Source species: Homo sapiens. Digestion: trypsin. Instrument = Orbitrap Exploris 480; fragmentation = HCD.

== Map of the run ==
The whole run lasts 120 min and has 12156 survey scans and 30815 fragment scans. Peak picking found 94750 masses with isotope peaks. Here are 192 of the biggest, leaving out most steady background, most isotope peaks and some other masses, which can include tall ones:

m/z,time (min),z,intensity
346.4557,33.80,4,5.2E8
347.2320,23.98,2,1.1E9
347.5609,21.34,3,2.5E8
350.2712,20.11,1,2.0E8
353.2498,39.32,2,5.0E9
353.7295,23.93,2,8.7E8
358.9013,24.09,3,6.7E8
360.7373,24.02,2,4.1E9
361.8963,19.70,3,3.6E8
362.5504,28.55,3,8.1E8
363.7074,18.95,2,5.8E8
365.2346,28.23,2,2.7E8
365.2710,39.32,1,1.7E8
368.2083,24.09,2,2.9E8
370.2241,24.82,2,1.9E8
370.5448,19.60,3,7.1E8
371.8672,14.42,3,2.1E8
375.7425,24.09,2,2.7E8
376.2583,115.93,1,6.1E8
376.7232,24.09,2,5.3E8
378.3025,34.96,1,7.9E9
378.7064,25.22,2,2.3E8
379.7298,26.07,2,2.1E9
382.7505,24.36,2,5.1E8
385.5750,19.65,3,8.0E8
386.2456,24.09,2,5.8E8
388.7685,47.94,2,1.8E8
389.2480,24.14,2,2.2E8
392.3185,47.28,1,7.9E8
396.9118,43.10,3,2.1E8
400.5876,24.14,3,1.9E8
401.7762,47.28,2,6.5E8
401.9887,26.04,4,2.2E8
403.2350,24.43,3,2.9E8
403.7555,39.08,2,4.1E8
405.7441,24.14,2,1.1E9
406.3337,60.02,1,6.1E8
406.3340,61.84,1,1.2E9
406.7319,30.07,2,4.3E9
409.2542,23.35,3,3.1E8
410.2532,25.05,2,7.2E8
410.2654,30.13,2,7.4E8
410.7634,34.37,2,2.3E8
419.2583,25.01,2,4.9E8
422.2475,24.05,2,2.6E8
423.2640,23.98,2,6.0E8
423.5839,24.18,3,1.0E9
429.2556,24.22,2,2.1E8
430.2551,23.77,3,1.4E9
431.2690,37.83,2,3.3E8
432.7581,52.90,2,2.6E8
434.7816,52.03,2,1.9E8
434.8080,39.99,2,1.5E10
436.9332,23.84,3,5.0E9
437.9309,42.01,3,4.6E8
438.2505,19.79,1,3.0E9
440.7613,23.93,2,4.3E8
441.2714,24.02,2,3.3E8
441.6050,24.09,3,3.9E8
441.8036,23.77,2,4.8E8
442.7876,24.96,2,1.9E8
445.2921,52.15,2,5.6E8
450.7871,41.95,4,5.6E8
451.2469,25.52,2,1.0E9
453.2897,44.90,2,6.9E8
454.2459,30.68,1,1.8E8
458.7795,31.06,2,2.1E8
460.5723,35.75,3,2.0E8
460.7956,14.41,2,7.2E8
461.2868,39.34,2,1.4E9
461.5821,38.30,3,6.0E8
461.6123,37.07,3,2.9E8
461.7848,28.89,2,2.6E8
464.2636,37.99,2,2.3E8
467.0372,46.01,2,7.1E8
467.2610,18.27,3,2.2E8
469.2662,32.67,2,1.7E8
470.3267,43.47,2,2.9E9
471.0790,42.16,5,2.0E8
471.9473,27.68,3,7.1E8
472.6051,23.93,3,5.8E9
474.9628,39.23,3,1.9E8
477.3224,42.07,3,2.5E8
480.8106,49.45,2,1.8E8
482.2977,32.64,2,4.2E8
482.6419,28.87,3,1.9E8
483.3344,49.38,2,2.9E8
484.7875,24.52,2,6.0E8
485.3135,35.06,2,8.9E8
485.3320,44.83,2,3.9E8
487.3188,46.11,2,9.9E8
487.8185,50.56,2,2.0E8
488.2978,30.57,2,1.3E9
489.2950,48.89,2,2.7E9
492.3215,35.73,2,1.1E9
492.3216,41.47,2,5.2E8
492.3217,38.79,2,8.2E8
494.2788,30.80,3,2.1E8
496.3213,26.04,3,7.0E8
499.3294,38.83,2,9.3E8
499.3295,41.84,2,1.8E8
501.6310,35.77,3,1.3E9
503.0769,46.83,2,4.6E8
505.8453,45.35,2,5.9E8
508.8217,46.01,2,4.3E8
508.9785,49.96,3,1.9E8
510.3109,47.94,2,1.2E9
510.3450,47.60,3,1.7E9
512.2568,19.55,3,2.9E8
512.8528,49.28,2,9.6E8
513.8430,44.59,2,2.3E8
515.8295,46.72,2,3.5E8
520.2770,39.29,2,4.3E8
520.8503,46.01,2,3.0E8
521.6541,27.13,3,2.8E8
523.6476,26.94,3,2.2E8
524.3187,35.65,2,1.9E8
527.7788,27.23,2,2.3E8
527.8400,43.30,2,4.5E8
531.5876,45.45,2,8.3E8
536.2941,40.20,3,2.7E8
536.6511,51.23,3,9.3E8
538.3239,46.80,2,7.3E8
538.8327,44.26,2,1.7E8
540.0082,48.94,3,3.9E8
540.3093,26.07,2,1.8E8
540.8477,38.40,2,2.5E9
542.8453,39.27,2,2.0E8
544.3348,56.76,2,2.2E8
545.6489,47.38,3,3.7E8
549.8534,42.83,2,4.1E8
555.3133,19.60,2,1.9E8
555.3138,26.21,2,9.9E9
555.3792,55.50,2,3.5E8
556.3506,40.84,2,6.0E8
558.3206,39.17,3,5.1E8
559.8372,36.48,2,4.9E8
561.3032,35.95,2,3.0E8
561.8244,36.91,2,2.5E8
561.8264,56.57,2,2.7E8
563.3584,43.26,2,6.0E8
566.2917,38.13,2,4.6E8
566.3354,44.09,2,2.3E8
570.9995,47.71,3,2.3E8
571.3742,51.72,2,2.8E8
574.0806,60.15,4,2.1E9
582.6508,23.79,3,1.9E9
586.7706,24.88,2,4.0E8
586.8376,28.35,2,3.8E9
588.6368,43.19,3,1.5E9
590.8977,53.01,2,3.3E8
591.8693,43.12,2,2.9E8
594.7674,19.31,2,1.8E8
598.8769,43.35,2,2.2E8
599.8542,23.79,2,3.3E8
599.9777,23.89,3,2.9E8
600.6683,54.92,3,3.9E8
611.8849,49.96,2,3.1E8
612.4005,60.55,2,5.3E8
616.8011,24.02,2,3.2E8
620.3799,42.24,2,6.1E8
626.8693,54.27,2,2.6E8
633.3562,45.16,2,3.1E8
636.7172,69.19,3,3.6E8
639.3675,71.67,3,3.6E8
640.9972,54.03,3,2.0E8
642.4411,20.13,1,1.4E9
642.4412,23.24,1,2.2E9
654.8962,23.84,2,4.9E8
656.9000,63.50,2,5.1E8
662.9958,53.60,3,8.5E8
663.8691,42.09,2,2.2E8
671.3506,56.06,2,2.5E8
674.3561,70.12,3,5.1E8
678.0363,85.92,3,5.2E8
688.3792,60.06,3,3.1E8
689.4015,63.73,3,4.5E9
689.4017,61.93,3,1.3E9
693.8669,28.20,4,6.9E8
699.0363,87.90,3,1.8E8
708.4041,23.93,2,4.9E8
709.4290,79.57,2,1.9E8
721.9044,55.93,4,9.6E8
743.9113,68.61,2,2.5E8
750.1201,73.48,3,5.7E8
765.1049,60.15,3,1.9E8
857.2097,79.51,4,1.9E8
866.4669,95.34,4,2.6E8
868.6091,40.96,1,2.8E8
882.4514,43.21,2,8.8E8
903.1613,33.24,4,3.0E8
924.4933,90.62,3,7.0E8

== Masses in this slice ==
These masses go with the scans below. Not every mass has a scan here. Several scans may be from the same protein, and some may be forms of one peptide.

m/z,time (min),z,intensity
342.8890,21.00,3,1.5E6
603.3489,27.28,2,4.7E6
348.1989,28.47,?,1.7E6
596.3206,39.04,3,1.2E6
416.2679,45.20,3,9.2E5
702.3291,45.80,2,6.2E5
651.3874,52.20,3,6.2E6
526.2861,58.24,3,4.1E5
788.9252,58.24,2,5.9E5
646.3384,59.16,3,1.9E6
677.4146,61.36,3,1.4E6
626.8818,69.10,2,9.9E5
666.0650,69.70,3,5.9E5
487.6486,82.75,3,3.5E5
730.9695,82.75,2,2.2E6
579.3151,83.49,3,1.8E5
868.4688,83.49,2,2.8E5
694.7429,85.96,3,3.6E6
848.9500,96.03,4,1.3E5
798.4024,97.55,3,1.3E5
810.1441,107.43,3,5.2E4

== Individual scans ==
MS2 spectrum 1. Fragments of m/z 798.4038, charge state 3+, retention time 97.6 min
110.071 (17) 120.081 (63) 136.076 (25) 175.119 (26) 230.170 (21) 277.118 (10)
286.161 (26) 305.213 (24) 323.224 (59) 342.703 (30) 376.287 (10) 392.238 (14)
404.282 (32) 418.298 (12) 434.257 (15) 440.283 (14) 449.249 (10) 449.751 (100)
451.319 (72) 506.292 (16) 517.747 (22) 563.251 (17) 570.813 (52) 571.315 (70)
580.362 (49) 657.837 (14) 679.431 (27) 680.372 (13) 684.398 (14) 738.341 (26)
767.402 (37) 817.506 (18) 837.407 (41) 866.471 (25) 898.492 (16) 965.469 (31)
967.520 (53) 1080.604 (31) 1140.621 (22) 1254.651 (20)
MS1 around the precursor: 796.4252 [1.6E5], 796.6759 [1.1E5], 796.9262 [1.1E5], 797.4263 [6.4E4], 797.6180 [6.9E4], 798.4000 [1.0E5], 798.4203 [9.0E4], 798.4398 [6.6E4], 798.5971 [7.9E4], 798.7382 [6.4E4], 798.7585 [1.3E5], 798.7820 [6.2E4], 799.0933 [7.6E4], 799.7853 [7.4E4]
Likeliest peptide: (+304.21)-TC(+57.02)DGVQC(+57.02)AFEELVEK(+304.21) 90%
Source protein: Ras-related protein Rab-18 (RAB18, Q9NP72)
Ions assigned:
m/z 120.081: immonium F
m/z 305.213: intact tag
m/z 451.319: y1
m/z 580.362: y2
m/z 679.431: y3
m/z 738.341: b4
m/z 837.407: b5
m/z 965.469: b6

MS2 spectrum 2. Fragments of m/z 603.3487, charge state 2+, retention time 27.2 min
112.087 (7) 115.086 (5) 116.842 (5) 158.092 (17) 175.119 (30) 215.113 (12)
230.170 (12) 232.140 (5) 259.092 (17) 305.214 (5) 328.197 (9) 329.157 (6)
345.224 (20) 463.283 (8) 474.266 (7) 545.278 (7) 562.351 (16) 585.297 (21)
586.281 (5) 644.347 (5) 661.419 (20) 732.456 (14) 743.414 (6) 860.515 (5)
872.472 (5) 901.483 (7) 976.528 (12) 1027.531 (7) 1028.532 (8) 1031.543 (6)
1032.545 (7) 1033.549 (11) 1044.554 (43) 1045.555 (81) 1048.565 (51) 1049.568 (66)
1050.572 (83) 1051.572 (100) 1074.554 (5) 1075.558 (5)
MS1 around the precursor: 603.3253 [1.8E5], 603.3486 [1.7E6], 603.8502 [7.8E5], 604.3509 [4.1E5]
Likeliest peptide: (+304.21)-GTVVAQGGGR 99%
Source protein: Protein unc-45 homolog A (UNC45A, Q9H3U1)
Ions assigned:
m/z 112.087: immonium R-NH3
m/z 158.092: y1-NH3
m/z 175.119: y1
m/z 215.113: y2-NH3
m/z 232.140: y2
m/z 305.214: intact tag
m/z 329.157: y4-NH3
m/z 463.283: b2
m/z 545.278: y6
m/z 562.351: b3
m/z 644.347: y7
m/z 661.419: b4
m/z 732.456: b5
m/z 743.414: y8
m/z 860.515: b6

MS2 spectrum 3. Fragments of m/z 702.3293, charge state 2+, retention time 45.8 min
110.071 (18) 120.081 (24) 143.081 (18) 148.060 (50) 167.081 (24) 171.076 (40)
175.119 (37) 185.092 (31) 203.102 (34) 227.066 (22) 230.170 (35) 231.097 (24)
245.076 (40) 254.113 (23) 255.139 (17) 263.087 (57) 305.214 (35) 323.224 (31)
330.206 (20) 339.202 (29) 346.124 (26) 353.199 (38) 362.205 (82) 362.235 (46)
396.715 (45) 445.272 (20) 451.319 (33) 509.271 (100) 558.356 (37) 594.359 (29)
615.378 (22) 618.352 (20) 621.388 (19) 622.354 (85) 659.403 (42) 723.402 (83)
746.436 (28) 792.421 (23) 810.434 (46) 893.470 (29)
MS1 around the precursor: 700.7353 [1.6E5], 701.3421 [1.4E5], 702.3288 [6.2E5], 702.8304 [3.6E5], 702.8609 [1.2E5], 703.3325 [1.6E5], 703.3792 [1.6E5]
Likeliest peptide: (+304.21)-GM(+15.99)LTSTTEDE 99%
Source protein: Phosphatidate cytidylyltransferase 2 (CDS2, O95674)
Ions assigned:
m/z 148.060: y1
m/z 185.092: TT-H2O internal
m/z 203.102: TT internal
m/z 231.097: TE internal
m/z 245.076: y2-H2O
m/z 263.087: y2
m/z 305.214: intact tag
m/z 346.124: TED internal
m/z 362.235: b1
m/z 445.272: b2-CH4SO
m/z 509.271: b2
m/z 558.356: b3-CH4SO
m/z 594.359: a3
m/z 622.354: b3
m/z 659.403: b4-CH4SO
m/z 723.402: b4
m/z 746.436: b5-CH4SO
m/z 792.421: b5-H2O
m/z 810.434: b5
m/z 893.470: b6-H2O

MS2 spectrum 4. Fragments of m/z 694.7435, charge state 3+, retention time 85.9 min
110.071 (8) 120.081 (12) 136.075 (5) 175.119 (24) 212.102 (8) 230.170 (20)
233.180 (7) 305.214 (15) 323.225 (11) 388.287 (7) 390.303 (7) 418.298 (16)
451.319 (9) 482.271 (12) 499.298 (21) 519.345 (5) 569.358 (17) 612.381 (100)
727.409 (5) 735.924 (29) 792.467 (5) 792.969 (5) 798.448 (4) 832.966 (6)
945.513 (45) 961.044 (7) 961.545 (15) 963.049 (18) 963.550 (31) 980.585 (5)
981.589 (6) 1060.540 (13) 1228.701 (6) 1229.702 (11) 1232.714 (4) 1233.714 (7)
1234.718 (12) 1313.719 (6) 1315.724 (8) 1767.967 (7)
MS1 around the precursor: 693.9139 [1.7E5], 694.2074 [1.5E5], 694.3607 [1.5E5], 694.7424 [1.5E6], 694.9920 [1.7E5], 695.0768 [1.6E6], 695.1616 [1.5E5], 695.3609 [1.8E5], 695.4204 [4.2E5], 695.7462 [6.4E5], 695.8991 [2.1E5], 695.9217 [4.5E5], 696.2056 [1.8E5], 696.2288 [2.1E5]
Likeliest peptide: (+304.21)-LTAK(+304.21)DFADIPNLR 99%
Source protein: Mimecan (OGN, P20774)
Ions assigned:
m/z 120.081: immonium F
m/z 175.119: y1
m/z 212.102: PN internal
m/z 305.214: intact tag
m/z 390.303: a1
m/z 418.298: b1
m/z 482.271: y4-NH3
m/z 499.298: y4
m/z 519.345: b2
m/z 569.358: b5^2+
m/z 612.381: y5
m/z 727.409: y6
m/z 735.924: b8^2+
m/z 792.467: b9^2+
m/z 792.969: b9^2+ M+1
m/z 798.448: y7
m/z 832.966: y12^2+
m/z 945.513: y8
m/z 1060.540: y9

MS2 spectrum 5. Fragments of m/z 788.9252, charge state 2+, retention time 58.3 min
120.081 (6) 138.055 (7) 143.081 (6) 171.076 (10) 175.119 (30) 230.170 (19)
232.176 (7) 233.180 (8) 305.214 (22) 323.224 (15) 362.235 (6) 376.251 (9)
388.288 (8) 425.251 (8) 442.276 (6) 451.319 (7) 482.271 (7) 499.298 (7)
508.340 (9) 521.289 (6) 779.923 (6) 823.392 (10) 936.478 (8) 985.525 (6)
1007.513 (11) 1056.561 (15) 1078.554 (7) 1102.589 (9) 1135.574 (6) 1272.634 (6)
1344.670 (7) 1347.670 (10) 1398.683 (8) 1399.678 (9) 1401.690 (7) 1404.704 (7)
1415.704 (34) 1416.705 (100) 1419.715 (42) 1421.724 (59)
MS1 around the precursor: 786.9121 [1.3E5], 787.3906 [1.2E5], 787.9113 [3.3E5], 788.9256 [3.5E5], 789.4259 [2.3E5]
Likeliest peptide: (+304.21)-SEAAC(+57.02)LAAGPGIR 99%
Source protein: Isoform 2 of Attractin (ATRN, O75882-2) (or a close relative)
Ions assigned:
m/z 175.119: y1
m/z 305.214: intact tag
m/z 425.251: y4-NH3
m/z 442.276: y4
m/z 482.271: y5-NH3
m/z 499.298: y5
m/z 521.289: b2
m/z 779.923: prec-H2O^2+
m/z 823.392: b5
m/z 936.478: b6
m/z 985.525: y10
m/z 1007.513: b7
m/z 1056.561: y11
m/z 1078.554: b8
m/z 1135.574: b9

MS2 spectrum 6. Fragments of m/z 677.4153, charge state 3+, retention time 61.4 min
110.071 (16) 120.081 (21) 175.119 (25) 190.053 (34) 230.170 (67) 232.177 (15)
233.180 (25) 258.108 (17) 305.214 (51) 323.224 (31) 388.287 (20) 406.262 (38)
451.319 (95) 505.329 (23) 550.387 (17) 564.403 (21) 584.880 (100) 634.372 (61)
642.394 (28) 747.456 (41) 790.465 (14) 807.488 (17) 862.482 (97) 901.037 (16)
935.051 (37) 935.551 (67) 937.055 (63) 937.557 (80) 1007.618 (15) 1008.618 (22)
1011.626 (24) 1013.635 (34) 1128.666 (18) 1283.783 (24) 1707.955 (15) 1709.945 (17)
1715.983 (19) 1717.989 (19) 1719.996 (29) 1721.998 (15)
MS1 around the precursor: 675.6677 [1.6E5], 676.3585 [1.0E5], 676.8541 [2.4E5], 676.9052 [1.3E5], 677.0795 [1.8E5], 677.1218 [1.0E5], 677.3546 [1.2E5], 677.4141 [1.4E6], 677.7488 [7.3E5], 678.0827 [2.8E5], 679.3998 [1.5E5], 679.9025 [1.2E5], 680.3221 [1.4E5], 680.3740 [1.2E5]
Likeliest peptide: (+304.21)-TVEIN(+0.98)GEK(+304.21)VK(+304.21) 99%
Source protein: Ras-related protein Rab-30 (RAB30, Q15771) (or a close relative)
Ions assigned:
m/z 305.214: intact tag
m/z 406.262: b1
m/z 451.319: y1
m/z 505.329: b2
m/z 550.387: y2
m/z 584.880: y5^2+
m/z 634.372: b3
m/z 642.394: y6^2+
m/z 747.456: b4
m/z 790.465: b9^2+
m/z 862.482: b5
m/z 1283.783: y6

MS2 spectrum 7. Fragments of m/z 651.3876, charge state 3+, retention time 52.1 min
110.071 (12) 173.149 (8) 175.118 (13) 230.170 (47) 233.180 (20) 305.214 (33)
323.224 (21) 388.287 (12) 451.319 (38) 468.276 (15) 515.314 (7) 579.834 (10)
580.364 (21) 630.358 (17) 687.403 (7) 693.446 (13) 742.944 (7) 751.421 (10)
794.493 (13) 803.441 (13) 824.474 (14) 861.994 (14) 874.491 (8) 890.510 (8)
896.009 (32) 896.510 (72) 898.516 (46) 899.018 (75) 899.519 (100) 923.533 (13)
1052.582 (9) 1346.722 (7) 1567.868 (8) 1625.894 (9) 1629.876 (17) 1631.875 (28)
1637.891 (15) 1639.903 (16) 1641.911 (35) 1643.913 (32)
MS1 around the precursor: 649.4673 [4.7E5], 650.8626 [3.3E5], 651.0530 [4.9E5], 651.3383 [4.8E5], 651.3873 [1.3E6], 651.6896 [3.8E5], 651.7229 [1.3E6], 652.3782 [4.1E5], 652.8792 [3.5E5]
Likeliest peptide: (+304.21)-YK(+304.21)EETIEK(+304.21) 99%
Source protein: Large ribosomal subunit protein uL24 (RPL26, P61254)
Ions assigned:
m/z 305.214: intact tag
m/z 451.319: y1
m/z 468.276: b1
m/z 515.314: b3^2+
m/z 579.834: b4^2+
m/z 580.364: y2
m/z 630.358: b5^2+
m/z 693.446: y3
m/z 742.944: y7^2+
m/z 751.421: b7^2+
m/z 794.493: y4
m/z 923.533: y5
m/z 1052.582: y6

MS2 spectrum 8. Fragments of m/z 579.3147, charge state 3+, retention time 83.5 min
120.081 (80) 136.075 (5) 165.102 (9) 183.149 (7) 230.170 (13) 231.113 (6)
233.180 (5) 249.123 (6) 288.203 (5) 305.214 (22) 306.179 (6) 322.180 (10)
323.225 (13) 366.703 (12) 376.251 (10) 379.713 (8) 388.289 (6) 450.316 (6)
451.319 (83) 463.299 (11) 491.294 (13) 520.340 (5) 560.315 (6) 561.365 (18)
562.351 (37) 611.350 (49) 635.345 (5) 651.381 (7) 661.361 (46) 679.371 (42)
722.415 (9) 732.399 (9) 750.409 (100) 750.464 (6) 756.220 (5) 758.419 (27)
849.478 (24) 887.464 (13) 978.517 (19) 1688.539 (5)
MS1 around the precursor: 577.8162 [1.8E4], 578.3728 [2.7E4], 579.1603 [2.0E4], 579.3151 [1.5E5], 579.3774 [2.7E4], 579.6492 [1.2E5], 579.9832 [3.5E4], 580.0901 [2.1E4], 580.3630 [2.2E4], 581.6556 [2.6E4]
Likeliest peptide: (+304.21)-WSTAVEFC(+57.02)K(+304.21) 99%
Source protein: Complement decay-accelerating factor (CD55, P08174)
Ions assigned:
m/z 120.081: immonium F
m/z 305.214: intact tag
m/z 306.179: y2^2+
m/z 379.713: y3^2+
m/z 451.319: y1
m/z 463.299: a1
m/z 491.294: b1
m/z 560.315: b2-H2O
m/z 611.350: y2
m/z 651.381: a3
m/z 661.361: b3-H2O
m/z 679.371: b3
m/z 722.415: a4
m/z 732.399: b4-H2O
m/z 750.409: b4
m/z 758.419: y3
m/z 849.478: b5
m/z 887.464: y4
m/z 978.517: b6

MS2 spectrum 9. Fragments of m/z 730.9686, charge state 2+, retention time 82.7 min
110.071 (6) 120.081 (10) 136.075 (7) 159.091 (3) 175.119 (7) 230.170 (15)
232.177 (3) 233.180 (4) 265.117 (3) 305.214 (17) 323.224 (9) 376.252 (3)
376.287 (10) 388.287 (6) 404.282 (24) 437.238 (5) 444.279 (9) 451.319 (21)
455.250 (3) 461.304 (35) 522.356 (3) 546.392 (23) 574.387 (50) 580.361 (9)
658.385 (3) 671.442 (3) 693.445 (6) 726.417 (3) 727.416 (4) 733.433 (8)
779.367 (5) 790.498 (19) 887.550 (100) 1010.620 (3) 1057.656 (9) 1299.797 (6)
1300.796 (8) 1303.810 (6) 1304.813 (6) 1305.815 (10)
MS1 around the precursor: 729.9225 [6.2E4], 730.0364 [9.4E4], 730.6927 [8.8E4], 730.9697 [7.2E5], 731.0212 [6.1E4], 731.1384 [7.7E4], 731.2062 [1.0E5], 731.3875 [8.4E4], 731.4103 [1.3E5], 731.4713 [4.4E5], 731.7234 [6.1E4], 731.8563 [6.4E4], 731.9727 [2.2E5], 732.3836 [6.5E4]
Likeliest peptide: (+304.21)-VGLPPLEK(+304.21) 99%
Source protein: Trifunctional enzyme subunit beta, mitochondrial (HADHB, P55084)
Ions assigned:
m/z 305.214: intact tag
m/z 376.287: a1
m/z 404.282: b1
m/z 437.238: PPLE internal
m/z 444.279: y5^2+
m/z 451.319: y1
m/z 461.304: b2
m/z 546.392: a3
m/z 574.387: b3
m/z 580.361: y2
m/z 671.442: b4
m/z 693.445: y3
m/z 790.498: y4
m/z 887.550: y5
m/z 1010.620: b7
m/z 1057.656: y7

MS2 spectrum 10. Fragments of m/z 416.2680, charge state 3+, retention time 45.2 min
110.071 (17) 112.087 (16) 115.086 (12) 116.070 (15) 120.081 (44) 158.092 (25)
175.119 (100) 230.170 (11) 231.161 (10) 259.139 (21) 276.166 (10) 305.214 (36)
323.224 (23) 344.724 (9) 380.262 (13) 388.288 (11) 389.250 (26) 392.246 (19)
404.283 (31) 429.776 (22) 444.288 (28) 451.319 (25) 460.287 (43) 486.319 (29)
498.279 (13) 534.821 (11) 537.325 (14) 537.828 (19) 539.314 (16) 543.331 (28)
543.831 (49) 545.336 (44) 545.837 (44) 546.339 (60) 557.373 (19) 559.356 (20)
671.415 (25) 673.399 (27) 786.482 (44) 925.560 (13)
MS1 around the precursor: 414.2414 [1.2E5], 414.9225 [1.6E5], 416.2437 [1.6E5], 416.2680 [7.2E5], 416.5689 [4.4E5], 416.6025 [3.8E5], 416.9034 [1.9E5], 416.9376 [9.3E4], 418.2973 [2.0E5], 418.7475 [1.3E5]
Likeliest peptide: (+304.21)-RLNVALTR 90% / (+304.21)-RLNVAITR 10%
The I/L forms fit the peaks equally well.
Source protein: Regulator of nonsense transcripts 1 (UPF1, Q92900) (or a close relative)
Ions assigned (top candidate):
m/z 112.087: immonium R-NH3
m/z 158.092: y1-NH3
m/z 175.119: y1
m/z 231.161: b1^2+
m/z 259.139: y2-NH3
m/z 276.166: y2
m/z 305.214: intact tag
m/z 344.724: b3^2+
m/z 389.250: y3
m/z 429.776: b5^2+
m/z 460.287: y4
m/z 486.319: b6^2+
m/z 557.373: b2-NH3
m/z 559.356: y5
m/z 671.415: b3-NH3
m/z 673.399: y6
m/z 786.482: y7

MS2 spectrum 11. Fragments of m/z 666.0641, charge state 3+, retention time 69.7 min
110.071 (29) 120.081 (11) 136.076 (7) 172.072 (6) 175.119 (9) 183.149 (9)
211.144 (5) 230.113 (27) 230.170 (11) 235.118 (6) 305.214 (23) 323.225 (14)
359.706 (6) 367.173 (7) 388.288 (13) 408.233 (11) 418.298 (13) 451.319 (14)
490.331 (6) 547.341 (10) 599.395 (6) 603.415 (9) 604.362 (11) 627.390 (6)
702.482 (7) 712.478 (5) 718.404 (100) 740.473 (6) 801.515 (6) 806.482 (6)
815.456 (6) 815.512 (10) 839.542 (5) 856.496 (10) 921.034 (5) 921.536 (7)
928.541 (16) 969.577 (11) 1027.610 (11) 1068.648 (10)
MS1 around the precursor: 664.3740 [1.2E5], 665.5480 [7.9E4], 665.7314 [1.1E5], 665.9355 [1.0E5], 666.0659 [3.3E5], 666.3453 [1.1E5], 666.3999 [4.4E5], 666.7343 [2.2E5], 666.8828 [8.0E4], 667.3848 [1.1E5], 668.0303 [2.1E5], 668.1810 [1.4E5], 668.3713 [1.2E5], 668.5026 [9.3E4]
Likeliest peptide: (+304.21)-LEGNPIVLGK(+304.21)HPN 99%
Source protein: Mimecan (OGN, P20774)
Ions assigned:
m/z 110.071: immonium H
m/z 172.072: GN internal
m/z 183.149: PI-CO internal
m/z 211.144: PI internal
m/z 230.113: y2
m/z 235.118: HP internal
m/z 305.214: intact tag
m/z 367.173: y3
m/z 418.298: b1
m/z 490.331: GK(+304.21) internal
m/z 547.341: b2
m/z 603.415: LGK(+304.21) internal
m/z 604.362: b3
m/z 627.390: GK(+304.21)H internal
m/z 702.482: VLGK(+304.21) internal
m/z 718.404: b4
m/z 740.473: LGK(+304.21)H internal
m/z 815.456: b5
m/z 815.512: b10^2+
m/z 856.496: y5
m/z 928.541: b6
m/z 969.577: y6
m/z 1027.610: b7
m/z 1068.648: y7

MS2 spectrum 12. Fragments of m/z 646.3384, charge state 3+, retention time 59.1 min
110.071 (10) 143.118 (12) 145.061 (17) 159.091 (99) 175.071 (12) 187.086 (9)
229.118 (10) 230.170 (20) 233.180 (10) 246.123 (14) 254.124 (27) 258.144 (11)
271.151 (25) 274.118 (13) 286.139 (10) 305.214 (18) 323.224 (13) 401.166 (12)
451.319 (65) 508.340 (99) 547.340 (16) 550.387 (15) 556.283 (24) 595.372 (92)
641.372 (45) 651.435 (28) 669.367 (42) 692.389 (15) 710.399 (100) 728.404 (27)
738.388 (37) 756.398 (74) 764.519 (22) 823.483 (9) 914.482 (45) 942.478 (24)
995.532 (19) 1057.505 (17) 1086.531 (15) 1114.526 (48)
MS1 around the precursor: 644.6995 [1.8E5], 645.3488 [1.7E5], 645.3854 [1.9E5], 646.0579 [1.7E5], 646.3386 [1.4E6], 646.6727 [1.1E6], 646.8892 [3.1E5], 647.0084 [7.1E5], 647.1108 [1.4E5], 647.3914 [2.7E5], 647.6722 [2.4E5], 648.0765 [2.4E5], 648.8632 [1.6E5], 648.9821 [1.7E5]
Likeliest peptide: NRPTSISWDGLDSGK(+304.21) 99%
Source protein: Phosphatidylethanolamine-binding protein 1 (PEBP1, P30086)
Ions assigned:
m/z 145.061: SG internal
m/z 159.091: immonium W
m/z 229.118: LD internal
m/z 246.123: SW-CO internal
m/z 254.124: b2-NH3
m/z 271.151: b2
m/z 274.118: SW internal
m/z 286.139: PTS internal
m/z 305.214: intact tag
m/z 401.166: DGLD internal
m/z 451.319: y1
m/z 508.340: y2
m/z 556.283: b5
m/z 595.372: y3
m/z 641.372: a6
m/z 669.367: b6
m/z 692.389: y4-H2O
m/z 710.399: y4
m/z 728.404: a7
m/z 738.388: b7-H2O
m/z 756.398: b7
m/z 823.483: y5
m/z 914.482: a8
m/z 942.478: b8
m/z 995.532: y7
m/z 1057.505: b9
m/z 1086.531: a10
m/z 1114.526: b10

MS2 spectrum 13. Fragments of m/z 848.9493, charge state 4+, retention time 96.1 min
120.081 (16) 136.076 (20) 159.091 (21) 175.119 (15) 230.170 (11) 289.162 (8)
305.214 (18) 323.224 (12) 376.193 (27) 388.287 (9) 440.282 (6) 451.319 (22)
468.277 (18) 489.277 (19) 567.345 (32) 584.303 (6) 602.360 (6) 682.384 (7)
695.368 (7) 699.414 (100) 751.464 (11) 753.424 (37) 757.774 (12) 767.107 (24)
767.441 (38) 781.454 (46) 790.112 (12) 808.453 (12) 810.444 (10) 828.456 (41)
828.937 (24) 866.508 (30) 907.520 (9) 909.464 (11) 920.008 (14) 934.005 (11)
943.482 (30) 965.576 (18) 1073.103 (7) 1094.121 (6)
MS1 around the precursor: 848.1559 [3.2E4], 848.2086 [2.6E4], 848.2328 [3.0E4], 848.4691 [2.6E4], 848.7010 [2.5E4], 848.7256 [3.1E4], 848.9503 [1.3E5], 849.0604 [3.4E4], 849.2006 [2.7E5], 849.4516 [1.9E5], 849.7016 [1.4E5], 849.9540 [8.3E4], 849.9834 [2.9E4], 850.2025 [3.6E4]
Likeliest peptide: (+304.21)-YVWLVYEQDRPLK(+304.21)C(+47.98)DEPILSNR 90%
Source protein: Phosphatidylethanolamine-binding protein 1 (PEBP1, P30086)
Ions assigned:
m/z 136.076: immonium Y
m/z 159.091: immonium W
m/z 175.119: y1
m/z 289.162: y2
m/z 305.214: intact tag
m/z 376.193: y3
m/z 440.282: a1
m/z 468.277: b1
m/z 489.277: y4
m/z 567.345: b2
m/z 584.303: K(+304.21)C(+47.98) internal
m/z 602.360: y5
m/z 682.384: y6-NH3
m/z 699.414: y6
m/z 753.424: b3
m/z 767.107: b13^3+
m/z 767.441: b13^3+ M+1
m/z 810.444: y7-H2O
m/z 828.456: y7
m/z 828.937: b10^2+
m/z 866.508: b4
m/z 909.464: PLK(+304.21)C(+47.98)D internal
m/z 934.005: b12^2+
m/z 943.482: y8
m/z 965.576: b5

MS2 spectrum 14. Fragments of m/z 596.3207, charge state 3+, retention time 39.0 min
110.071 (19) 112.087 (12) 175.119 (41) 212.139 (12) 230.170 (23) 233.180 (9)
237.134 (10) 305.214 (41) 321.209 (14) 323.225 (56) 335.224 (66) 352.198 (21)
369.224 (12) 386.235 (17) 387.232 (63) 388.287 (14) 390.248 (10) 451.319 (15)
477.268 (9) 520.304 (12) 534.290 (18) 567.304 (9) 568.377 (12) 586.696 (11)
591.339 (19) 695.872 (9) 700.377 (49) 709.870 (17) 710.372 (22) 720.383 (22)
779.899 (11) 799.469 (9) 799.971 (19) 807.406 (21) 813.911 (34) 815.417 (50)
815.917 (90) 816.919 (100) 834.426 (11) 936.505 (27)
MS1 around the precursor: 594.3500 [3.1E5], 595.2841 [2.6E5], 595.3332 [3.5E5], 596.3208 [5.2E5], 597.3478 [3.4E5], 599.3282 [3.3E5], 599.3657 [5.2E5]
Likeliest peptide: (+304.21)-SAGAENPRPFSPPR 99%
Source protein: Isoform 2 of Synaptopodin (SYNPO, Q8N3V7-2)
Ions assigned:
m/z 112.087: immonium R-NH3
m/z 175.119: y1
m/z 305.214: intact tag
m/z 352.198: y3-NH3
m/z 369.224: y3
m/z 477.268: y8^2+
m/z 520.304: b3
m/z 534.290: y9^2+
m/z 591.339: b4
m/z 700.377: y6
m/z 709.870: b11^2+
m/z 710.372: b11^2+ M+1
m/z 720.383: b5
m/z 834.426: b6
m/z 936.505: y8-NH3

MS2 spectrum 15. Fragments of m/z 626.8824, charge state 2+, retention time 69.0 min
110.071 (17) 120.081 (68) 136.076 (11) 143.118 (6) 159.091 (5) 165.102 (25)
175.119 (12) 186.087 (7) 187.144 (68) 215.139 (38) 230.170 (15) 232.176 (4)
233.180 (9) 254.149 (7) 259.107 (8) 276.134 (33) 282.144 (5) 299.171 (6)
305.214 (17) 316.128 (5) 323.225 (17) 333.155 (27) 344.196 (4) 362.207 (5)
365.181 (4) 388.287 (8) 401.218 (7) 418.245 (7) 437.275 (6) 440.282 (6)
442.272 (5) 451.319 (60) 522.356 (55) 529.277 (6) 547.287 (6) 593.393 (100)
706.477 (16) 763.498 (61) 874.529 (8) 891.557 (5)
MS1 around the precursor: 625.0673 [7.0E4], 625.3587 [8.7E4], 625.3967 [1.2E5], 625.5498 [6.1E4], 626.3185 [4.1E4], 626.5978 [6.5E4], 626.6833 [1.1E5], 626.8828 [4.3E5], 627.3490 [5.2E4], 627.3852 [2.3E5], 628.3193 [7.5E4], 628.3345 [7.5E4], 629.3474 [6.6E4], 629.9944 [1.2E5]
Likeliest peptide: TIFQGIAAK(+304.21) 99%
Source protein: 6-phosphogluconate dehydrogenase, decarboxylating (PGD, P52209)
Ions assigned:
m/z 120.081: immonium F
m/z 186.087: QG internal
m/z 187.144: a2
m/z 215.139: b2
m/z 276.134: FQ internal
m/z 299.171: QGI internal
m/z 305.214: intact tag
m/z 333.155: FQG internal
m/z 344.196: b3-H2O
m/z 362.207: b3
m/z 451.319: y1
m/z 522.356: y2
m/z 529.277: b5-H2O
m/z 547.287: b5
m/z 593.393: y3
m/z 706.477: y4
m/z 763.498: y5
m/z 874.529: y6-NH3
m/z 891.557: y6

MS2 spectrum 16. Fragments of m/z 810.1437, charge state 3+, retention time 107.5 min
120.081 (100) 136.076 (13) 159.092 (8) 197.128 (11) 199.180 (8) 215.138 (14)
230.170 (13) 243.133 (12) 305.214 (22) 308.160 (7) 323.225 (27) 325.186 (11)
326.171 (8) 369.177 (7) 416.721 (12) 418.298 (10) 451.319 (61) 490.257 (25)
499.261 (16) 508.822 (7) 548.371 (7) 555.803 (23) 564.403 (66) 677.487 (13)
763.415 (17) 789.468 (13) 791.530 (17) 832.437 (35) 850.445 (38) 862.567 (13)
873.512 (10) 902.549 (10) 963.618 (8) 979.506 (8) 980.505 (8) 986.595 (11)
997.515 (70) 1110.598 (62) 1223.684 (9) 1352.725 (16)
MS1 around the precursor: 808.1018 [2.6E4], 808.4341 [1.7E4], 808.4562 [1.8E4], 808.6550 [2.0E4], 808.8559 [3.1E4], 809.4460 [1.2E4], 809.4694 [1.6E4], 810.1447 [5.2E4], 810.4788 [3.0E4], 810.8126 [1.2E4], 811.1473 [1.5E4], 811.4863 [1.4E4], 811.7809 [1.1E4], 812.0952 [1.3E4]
Likeliest peptide: (+304.21)-TELDSFLIEITANILK(+304.21) 99%
Source protein: 6-phosphogluconate dehydrogenase, decarboxylating (PGD, P52209)
Ions assigned:
m/z 120.081: immonium F
m/z 197.128: IT-H2O internal
m/z 215.138: IT internal
m/z 243.133: EL internal
m/z 305.214: intact tag
m/z 451.319: y1
m/z 564.403: y2
m/z 677.487: y3
m/z 763.415: b4
m/z 791.530: y4
m/z 832.437: b5-H2O
m/z 850.445: b5
m/z 862.567: y5
m/z 963.618: y6
m/z 979.506: b6-H2O
m/z 980.505: b6-H2O M+1
m/z 997.515: b6
m/z 1110.598: b7
m/z 1223.684: b8
m/z 1352.725: b9

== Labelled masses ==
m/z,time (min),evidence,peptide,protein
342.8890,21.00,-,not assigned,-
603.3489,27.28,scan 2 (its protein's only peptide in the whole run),(+304.21)-GTVVAQGGGR,UNC45A (rests on one peptide)
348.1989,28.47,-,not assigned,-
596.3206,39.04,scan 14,(+304.21)-SAGAENPRPFSPPR,SYNPO
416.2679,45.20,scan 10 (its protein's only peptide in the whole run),(+304.21)-RLNVALTR,UPF1 (or a close relative) (rests on one peptide)
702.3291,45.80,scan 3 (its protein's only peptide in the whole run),(+304.21)-GM(+15.99)LTSTTEDE,CDS2 (rests on one peptide)
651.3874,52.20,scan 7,(+304.21)-YK(+304.21)EETIEK(+304.21),RPL26
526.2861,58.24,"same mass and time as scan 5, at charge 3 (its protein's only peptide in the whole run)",(+304.21)-SEAAC(+57.02)LAAGPGIR,ATRN (or a close relative) (rests on one peptide)
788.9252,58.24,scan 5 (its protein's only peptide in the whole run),(+304.21)-SEAAC(+57.02)LAAGPGIR,ATRN (or a close relative) (rests on one peptide)
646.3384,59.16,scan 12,NRPTSISWDGLDSGK(+304.21),PEBP1
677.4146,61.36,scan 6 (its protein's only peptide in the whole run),(+304.21)-TVEIN(+0.98)GEK(+304.21)VK(+304.21),RAB30 (or a close relative) (rests on one peptide)
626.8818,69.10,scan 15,TIFQGIAAK(+304.21),PGD
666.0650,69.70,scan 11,(+304.21)-LEGNPIVLGK(+304.21)HPN,OGN
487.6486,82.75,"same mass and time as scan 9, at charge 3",(+304.21)-VGLPPLEK(+304.21),HADHB
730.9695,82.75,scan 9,(+304.21)-VGLPPLEK(+304.21),HADHB
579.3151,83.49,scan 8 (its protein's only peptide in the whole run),(+304.21)-WSTAVEFC(+57.02)K(+304.21),CD55 (rests on one peptide)
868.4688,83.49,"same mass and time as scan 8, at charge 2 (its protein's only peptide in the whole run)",(+304.21)-WSTAVEFC(+57.02)K(+304.21),CD55 (rests on one peptide)
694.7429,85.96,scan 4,(+304.21)-LTAK(+304.21)DFADIPNLR,OGN
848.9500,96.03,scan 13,(+304.21)-YVWLVYEQDRPLK(+304.21)C(+47.98)DEPILSNR,PEBP1
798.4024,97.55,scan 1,(+304.21)-TC(+57.02)DGVQC(+57.02)AFEELVEK(+304.21),RAB18
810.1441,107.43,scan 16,(+304.21)-TELDSFLIEITANILK(+304.21),PGD

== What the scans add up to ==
- Scans 4 and 11: 2 peptides of Mimecan (OGN, P20774). These scans cover residues 134-146 and 272-284 of its 298 residues.
- Scans 12 and 13: 2 peptides of Phosphatidylethanolamine-binding protein 1 (PEBP1, P30086). These scans cover residues 48-62 and 120-141 of its 187 residues.
- Scans 15 and 16: 2 peptides of 6-phosphogluconate dehydrogenase, decarboxylating (PGD, P52209). These scans cover residues 155-163 and 226-241 of its 483 residues.